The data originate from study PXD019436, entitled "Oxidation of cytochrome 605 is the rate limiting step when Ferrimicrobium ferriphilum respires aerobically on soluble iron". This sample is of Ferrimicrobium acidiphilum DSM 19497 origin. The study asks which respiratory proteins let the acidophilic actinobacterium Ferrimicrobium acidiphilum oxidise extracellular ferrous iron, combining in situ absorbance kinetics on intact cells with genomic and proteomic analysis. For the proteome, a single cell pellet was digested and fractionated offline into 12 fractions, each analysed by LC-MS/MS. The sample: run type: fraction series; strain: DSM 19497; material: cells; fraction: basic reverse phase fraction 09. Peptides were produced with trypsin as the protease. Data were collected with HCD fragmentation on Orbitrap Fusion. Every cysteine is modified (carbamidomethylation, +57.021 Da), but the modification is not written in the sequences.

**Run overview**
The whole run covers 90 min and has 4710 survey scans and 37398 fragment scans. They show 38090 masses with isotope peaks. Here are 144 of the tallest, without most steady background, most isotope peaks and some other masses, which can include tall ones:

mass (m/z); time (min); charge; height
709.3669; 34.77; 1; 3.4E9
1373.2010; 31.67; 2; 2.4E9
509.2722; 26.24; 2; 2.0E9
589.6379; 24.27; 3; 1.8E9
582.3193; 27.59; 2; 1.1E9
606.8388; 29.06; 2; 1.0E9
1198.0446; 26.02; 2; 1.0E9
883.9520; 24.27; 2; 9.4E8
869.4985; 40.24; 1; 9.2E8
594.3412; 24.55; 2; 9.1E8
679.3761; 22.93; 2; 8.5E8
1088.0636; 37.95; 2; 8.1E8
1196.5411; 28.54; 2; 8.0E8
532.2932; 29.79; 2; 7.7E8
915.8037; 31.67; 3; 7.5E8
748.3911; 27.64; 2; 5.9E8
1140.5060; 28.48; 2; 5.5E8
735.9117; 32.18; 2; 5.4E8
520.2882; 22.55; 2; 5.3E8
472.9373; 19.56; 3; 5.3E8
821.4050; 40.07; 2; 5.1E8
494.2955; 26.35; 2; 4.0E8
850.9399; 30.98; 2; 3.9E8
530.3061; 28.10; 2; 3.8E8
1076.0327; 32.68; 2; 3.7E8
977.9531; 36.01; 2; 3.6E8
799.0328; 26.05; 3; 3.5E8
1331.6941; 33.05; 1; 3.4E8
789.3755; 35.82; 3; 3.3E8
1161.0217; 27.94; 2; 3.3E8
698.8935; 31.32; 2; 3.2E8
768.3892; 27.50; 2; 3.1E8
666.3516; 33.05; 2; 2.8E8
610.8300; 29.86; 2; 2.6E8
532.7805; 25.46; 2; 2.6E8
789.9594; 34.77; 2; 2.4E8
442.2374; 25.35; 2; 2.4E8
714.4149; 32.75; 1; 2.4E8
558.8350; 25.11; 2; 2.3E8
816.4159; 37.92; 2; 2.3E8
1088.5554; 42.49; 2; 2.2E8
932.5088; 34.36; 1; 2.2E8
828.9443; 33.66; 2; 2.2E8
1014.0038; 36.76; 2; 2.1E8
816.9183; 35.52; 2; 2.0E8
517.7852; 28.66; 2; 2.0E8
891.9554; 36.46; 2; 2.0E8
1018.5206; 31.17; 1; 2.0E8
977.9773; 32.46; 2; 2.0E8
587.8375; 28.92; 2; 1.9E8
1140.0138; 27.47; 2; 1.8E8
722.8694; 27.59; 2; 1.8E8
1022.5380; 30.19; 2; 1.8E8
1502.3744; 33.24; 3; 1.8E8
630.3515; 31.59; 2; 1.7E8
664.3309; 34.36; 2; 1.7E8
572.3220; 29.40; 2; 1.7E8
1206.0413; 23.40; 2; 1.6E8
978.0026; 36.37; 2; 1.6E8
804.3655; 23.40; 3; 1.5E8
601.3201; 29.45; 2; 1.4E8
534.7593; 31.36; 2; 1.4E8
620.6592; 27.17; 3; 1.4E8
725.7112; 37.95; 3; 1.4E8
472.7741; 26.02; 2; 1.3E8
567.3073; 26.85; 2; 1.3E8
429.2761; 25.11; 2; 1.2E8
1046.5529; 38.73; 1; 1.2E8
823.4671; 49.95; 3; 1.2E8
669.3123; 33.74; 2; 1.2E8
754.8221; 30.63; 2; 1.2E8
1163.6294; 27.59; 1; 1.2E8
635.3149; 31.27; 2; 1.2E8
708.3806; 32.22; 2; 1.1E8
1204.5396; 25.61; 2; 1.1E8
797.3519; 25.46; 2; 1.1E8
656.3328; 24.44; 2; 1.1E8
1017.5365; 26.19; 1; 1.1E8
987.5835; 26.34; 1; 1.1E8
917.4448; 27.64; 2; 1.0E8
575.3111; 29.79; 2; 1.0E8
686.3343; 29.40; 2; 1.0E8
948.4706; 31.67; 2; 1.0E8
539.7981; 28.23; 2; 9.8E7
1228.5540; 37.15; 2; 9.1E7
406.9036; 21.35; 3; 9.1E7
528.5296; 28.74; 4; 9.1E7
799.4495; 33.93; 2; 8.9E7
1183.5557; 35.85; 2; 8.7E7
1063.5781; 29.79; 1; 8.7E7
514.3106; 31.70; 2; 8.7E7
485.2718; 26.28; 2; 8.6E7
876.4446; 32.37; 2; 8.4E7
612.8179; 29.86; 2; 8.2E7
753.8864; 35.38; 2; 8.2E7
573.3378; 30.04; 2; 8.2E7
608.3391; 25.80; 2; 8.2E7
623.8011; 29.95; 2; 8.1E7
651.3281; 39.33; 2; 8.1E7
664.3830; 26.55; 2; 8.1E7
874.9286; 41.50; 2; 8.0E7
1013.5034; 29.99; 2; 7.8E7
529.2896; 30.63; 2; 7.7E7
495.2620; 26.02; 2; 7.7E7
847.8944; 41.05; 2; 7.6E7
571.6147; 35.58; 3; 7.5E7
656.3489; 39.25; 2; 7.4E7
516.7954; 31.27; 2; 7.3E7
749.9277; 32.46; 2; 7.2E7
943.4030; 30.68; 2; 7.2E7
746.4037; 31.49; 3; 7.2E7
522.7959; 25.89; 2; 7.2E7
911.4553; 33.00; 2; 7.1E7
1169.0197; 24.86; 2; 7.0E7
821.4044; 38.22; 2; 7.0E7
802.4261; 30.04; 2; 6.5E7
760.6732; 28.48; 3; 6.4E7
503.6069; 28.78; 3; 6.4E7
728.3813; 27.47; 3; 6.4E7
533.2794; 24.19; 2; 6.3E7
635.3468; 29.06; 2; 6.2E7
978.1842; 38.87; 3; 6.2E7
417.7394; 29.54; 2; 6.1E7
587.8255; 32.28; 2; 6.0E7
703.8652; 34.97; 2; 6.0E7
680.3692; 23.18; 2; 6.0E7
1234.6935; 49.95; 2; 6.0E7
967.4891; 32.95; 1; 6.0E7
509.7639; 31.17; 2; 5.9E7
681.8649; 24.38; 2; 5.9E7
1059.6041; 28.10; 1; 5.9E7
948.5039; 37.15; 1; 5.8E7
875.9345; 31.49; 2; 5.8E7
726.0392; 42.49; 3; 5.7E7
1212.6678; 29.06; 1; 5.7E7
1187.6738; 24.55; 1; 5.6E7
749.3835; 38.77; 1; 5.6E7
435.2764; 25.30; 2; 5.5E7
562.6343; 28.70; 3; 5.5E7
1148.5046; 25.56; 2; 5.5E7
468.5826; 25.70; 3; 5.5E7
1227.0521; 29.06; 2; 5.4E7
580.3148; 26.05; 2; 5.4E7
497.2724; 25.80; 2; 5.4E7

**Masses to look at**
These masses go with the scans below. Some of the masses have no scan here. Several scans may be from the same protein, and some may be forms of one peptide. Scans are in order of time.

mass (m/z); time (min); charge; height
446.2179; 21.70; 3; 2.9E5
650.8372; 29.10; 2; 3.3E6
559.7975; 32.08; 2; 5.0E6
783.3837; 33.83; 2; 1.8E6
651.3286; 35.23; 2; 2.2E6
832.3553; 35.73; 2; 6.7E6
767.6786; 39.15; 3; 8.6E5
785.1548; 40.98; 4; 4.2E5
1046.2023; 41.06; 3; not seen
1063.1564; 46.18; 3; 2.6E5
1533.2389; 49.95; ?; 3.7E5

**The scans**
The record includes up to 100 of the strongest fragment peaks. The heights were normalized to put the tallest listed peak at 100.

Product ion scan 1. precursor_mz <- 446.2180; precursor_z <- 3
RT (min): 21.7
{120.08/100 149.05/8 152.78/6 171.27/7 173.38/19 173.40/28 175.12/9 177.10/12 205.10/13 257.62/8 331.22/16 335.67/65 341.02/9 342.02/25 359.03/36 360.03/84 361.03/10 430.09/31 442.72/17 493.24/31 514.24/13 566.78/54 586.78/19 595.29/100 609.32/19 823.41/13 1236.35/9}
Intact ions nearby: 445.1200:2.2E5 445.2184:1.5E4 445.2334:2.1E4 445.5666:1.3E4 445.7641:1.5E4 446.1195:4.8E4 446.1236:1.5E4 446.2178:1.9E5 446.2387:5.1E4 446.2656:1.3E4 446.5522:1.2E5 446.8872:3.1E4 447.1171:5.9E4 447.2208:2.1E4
Fragment matches: imm F 120.08; y1 175.12; a2 177.10; b2 205.10; y2 331.22; y5 2+ 335.67; y7 2+ 442.72; y8 2+ 493.24; y9 2+ 566.78; y10-NH3 2+ 586.78; y10 2+ 595.29
Shortlist:
* FGFTVDHSDRR - 99%

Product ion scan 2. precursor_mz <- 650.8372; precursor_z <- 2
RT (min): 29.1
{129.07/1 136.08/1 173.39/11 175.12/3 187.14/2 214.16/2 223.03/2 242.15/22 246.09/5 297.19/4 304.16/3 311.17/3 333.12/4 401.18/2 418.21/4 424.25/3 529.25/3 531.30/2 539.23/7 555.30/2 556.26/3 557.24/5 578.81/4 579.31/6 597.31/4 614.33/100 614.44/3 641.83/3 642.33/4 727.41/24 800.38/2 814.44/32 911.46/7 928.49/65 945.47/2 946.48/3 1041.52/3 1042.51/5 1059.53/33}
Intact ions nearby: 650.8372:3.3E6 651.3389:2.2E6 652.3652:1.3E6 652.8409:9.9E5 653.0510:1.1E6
Fragment matches: b2 129.07; y1 175.12; a3 214.16; b3 242.15; internal MN 246.09; y2 304.16; internal PVN 311.17; internal MNS 333.12; y3-NH3 401.18; y3 418.21; internal LPVN 424.25; b6-H2O 556.26; b6-NH3 557.24; y5 614.33; prec-H2O 2+ 641.83; prec-H2O 2+ 13C 642.33; y6 727.41; y7 814.44; y8-NH3 911.46; y8 928.49; y9-H2O 1041.52; y9-NH3 1042.51; y9 1059.53
Shortlist:
* AGIMNSLPVNER - 99%

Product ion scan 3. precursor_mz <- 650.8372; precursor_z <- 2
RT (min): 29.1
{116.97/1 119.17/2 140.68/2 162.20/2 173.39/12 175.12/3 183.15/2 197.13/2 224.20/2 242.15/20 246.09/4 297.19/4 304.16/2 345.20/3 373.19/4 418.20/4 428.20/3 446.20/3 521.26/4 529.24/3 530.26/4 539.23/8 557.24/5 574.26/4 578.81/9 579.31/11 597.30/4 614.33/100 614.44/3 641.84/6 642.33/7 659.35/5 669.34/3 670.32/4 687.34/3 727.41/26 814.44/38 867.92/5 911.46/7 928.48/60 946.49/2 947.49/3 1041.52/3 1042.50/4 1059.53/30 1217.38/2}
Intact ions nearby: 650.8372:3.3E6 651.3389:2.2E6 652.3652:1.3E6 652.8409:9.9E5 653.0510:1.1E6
The same precursor as scan 2 and at about the same time. Shared peaks include that scan's y1, y2, y3, y5, y6, y7, y8 and y9.
Fragment matches: y1 175.12; internal PV 197.13; b3 242.15; internal MN 246.09; y2 304.16; a4 345.20; b4 373.19; y3 418.20; internal IMNS 446.20; y9-H2O 2+ 521.26; y9 2+ 530.26; b6-NH3 557.24; b6 574.26; y5-NH3 597.30; y5 614.33; prec-H2O 2+ 641.84; prec-NH3 2+ 642.33; a7 659.35; b7-H2O 669.34; b7-NH3 670.32; b7 687.34; y6 727.41; y7 814.44; y8-NH3 911.46; y8 928.48; y9-H2O 1041.52; y9-NH3 1042.50; y9 1059.53
Shortlist:
* AGIMNSLPVNER - 99%

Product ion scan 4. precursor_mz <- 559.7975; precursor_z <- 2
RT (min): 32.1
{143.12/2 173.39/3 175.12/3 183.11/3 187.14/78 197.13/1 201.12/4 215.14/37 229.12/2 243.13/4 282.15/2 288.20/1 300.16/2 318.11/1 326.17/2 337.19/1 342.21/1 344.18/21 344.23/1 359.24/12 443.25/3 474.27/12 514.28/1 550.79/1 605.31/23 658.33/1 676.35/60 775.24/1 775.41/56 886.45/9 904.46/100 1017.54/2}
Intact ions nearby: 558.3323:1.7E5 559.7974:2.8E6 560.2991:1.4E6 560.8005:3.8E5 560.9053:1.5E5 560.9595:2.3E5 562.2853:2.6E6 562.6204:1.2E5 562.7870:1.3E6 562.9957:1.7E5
Fragment matches: y1 175.12; a2 187.14; b2-H2O 197.13; internal EV-CO 201.12; b2 215.14; internal EV 229.12; internal LE 243.13; internal EVA-H2O 282.15; y2 288.20; internal EVA 300.16; internal AMD 318.11; b3-H2O 326.17; b3 344.18; y3 359.24; b4 443.25; y4 474.27; prec-H2O 2+ 550.79; y5 605.31; y6-H2O 658.33; y6 676.35; y7 775.41; y8-H2O 886.45; y8 904.46; y9 1017.54
Shortlist:
* TLEVAMDALR - 99%

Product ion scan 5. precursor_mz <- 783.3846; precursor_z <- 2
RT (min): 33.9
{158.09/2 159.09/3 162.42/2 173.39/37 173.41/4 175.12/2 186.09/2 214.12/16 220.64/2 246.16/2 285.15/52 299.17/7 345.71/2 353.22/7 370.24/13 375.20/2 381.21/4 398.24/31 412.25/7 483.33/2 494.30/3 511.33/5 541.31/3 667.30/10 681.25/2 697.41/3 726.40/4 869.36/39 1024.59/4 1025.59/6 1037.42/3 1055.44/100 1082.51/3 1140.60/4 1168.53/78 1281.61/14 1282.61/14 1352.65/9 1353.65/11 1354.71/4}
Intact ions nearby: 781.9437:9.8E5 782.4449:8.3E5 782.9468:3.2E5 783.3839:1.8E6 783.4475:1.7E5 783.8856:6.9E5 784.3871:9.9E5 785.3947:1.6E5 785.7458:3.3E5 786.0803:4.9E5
Fragment matches: y1-NH3 158.09; imm W 159.09; y1 175.12; internal NA 186.09; b2 214.12; y2 246.16; b3 285.15; internal NAI 299.17; a4 370.24; y3 375.20; b4-NH3 381.21; b4 398.24; internal NAII 412.25; a5 483.33; b5-NH3 494.30; b5 511.33; y5 667.30; b6 697.41; y7 869.36; y8 1055.44; y9 1168.53; y10 1281.61; y10 13C 1282.61; y11 1352.65; y11 13C 1353.65
Shortlist:
* VNAIIWSDYEEAR - 99%

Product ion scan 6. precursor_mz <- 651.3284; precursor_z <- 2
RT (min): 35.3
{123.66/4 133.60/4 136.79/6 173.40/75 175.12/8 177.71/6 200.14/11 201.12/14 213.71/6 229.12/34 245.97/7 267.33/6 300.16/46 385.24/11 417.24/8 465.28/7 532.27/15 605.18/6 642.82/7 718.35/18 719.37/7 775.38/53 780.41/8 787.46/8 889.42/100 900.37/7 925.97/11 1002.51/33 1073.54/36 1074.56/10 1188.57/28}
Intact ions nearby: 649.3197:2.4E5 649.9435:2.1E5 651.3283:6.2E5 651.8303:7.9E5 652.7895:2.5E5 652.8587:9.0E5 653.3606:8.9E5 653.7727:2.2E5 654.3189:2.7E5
Fragment matches: y1 175.12; a2 201.12; b2 229.12; b3 300.16; y3 417.24; y4 532.27; y5 718.35; y6 775.38; y7 889.42; y8 1002.51; y9 1073.54; y10 1188.57
Shortlist:
* IDALNGWDLER - 99%

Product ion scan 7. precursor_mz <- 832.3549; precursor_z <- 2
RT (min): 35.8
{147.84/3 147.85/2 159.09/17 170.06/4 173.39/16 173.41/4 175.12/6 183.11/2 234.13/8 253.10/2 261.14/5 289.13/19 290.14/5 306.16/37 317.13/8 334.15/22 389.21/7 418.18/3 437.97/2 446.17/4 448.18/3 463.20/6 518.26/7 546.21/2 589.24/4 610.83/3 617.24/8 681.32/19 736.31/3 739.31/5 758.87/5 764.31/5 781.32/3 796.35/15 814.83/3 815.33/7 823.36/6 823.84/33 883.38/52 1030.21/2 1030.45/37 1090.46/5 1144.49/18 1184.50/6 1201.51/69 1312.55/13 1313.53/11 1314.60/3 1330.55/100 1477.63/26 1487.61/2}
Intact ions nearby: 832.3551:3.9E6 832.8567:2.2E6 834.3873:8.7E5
Fragment matches: imm W 159.09; y1 175.12; y2 290.14; a2 306.16; b2 334.15; y3 389.21; internal FEGN 448.18; b3 463.20; y4 518.26; b5-NH3 617.24; y5 681.32; y12 2+ 739.31; b6-NH3 764.31; b6 781.32; y6 796.35; prec-H2O 2+ 823.36; prec-NH3 2+ 823.84; y7 883.38; y8 1030.45; y9 1144.49; y10-NH3 1184.50; y10 1201.51; y11-H2O 1312.55; y11-NH3 1313.53; y11 1330.55; y12 1477.63
Shortlist:
* WFEGNFSDYEVDR - 99%

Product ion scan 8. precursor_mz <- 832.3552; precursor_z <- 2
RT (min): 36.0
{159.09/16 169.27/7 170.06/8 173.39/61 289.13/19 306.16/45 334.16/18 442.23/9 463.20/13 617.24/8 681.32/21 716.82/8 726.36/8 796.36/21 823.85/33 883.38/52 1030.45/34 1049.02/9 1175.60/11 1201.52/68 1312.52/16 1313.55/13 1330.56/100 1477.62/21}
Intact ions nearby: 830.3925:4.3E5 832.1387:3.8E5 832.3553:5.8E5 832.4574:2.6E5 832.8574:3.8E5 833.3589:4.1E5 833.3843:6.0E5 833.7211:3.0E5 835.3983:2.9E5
The same precursor as scan 7 and at about the same time. The peaks in common include that scan's b2, b3, y5, y7, y8, y10, y11 and y12.
Fragment matches: imm W 159.09; a2 306.16; b2 334.16; b3 463.20; b5-NH3 617.24; y5 681.32; prec-NH3 2+ 823.85; y7 883.38; y8 1030.45; y10 1201.52; y11 1330.56; y12 1477.62
Shortlist:
* WFEGNFSDYEVDR - 99%

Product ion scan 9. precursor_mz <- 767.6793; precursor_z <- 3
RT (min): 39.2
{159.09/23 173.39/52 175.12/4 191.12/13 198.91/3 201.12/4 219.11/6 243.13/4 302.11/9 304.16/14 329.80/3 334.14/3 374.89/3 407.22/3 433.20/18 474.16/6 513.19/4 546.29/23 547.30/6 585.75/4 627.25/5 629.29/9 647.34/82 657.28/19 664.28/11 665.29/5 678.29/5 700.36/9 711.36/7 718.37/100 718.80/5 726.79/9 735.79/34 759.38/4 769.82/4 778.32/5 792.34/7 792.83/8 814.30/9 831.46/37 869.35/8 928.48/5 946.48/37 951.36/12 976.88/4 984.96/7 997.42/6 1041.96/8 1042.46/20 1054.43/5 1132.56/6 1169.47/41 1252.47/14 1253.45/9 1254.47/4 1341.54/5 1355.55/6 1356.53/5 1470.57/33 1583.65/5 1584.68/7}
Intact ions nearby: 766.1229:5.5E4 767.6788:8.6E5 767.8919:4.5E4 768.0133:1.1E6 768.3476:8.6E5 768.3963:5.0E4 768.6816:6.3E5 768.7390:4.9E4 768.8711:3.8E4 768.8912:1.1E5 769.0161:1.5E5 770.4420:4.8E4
Fragment matches: imm W 159.09; y1 175.12; a2 191.12; b2 219.11; internal LE 243.13; internal DW 302.11; y2 304.16; b3 334.14; y3 433.20; internal GDWD 474.16; internal PDQGD 513.19; y4 546.29; a5 629.29; y5 647.34; b5 657.28; y6-H2O 700.36; y6 718.37; b12-H2O 2+ 726.79; b12 2+ 735.79; b13 2+ 792.34; b13 2+ 13C 792.83; y7 831.46; b7 869.35; y8-H2O 928.48; y8 946.48; b8 997.42; y17 2+ 1041.96; y17 2+ 13C 1042.46; b9 1054.43; y9 1132.56; b10 1169.47; b11 1355.55; b12 1470.57; b13 1583.65
Shortlist:
* AFDWHPDQGDWDLATLEER - 99%

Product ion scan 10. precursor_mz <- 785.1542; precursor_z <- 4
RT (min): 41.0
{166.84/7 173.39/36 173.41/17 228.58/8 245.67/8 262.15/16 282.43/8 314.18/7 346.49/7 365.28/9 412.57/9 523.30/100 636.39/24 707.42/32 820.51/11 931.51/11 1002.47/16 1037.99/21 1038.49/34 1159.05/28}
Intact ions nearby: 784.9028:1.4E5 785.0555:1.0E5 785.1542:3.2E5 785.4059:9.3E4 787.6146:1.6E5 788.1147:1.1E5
Fragment matches: y5 2+ 262.15; y5 523.30; y6 636.39; y7 707.42; y8 820.51; b19 2+ 1002.47; b20 2+ 1037.99; b20 2+ 13C 1038.49; b22 2+ 1159.05
Shortlist:
* VSAFNELVAESEAADQRGEALEIAIPPGPR with an M+1 precursor - 60%

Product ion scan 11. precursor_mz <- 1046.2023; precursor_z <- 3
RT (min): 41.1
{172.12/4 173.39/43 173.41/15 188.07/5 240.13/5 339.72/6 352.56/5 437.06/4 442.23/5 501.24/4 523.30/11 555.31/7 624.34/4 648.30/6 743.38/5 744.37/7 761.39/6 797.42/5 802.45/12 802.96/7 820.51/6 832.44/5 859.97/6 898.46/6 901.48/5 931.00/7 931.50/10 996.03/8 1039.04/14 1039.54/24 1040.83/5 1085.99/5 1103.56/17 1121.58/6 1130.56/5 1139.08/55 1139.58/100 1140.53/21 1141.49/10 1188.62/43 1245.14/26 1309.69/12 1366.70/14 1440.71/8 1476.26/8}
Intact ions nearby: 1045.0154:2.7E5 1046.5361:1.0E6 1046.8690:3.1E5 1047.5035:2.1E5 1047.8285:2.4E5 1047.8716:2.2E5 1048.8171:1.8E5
Fragment matches: b3-H2O 240.13; b5-H2O 501.24; y5 523.30; b6 648.30; b7-H2O 743.38; b7-NH3 744.37; b7 761.39; y15 2+ 802.45; y8 820.51; y16 2+ 859.97; y18 2+ 931.00; b9 931.50; y20 2+ 1039.04; y20 2+ 13C 1039.54; y21 2+ 1103.56; y22 2+ 1139.08; y22 2+ 13C 1139.58; y23 2+ 1188.62; y24 2+ 1245.14; y25 2+ 1309.69; y26 2+ 1366.70
Shortlist:
* VSAFNELVAESEAADQRGEALEIAIPPGPR - 90%

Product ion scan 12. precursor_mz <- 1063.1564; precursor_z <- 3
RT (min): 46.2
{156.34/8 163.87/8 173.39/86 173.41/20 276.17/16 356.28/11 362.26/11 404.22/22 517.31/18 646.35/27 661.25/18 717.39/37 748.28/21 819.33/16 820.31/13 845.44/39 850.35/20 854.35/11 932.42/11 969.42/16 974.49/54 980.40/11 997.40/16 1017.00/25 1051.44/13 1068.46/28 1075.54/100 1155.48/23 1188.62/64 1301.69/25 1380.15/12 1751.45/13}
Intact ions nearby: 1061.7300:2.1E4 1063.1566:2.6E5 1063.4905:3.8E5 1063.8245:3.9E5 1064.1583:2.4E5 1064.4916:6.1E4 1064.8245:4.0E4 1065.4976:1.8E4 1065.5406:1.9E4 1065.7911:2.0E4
Fragment matches: y2 276.17; y3 404.22; y4 517.31; y5 646.35; internal PDADFD 661.25; y6 717.39; y7 845.44; b7 850.35; a8 969.42; y8 974.49; b8-NH3 980.40; b8 997.40; y18 2+ 1017.00; b9 1068.46; y9 1075.54; b10 1155.48; y10 1188.62; y11 1301.69
Shortlist:
* FNEVCEAFASPDADFDALLTEQAELQTR - 99%

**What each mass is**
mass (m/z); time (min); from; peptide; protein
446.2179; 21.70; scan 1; FGFTVDHSDRR; mshD3
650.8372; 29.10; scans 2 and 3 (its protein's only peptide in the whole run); AGIMNSLPVNER; qacA3 (rests on one peptide)
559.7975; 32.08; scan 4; TLEVAMDALR; ettA
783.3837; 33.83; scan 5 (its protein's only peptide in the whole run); VNAIIWSDYEEAR; nylA2 (rests on one peptide)
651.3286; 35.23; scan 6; IDALNGWDLER; ettA
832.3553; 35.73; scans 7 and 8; WFEGNFSDYEVDR; ettA
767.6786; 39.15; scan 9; AFDWHPDQGDWDLATLEER; mshD3
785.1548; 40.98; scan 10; VSAFNELVAESEAADQRGEALEIAIPPGPR with an M+1 precursor (uncertain); ettA, if the peptide is right
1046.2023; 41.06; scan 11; VSAFNELVAESEAADQRGEALEIAIPPGPR; ettA
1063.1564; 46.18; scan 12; FNEVCEAFASPDADFDALLTEQAELQTR; ettA
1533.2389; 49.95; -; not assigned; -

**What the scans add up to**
- Scans 1 and 9: 2 peptides of Mycothiol synthase (mshD3, A0A0D8FUG1). These scans cover residues 176-194 and 286-296 of its 309 residues.
- Scans 4, 6, 7, 8, 11 and 12: 5 peptides of Energy-dependent translational throttle protein EttA (ettA, A0A0D8FU70). These scans cover residues 115-163, 302-331 and 535-547 of its 568 residues. Scan 10 may belong here too.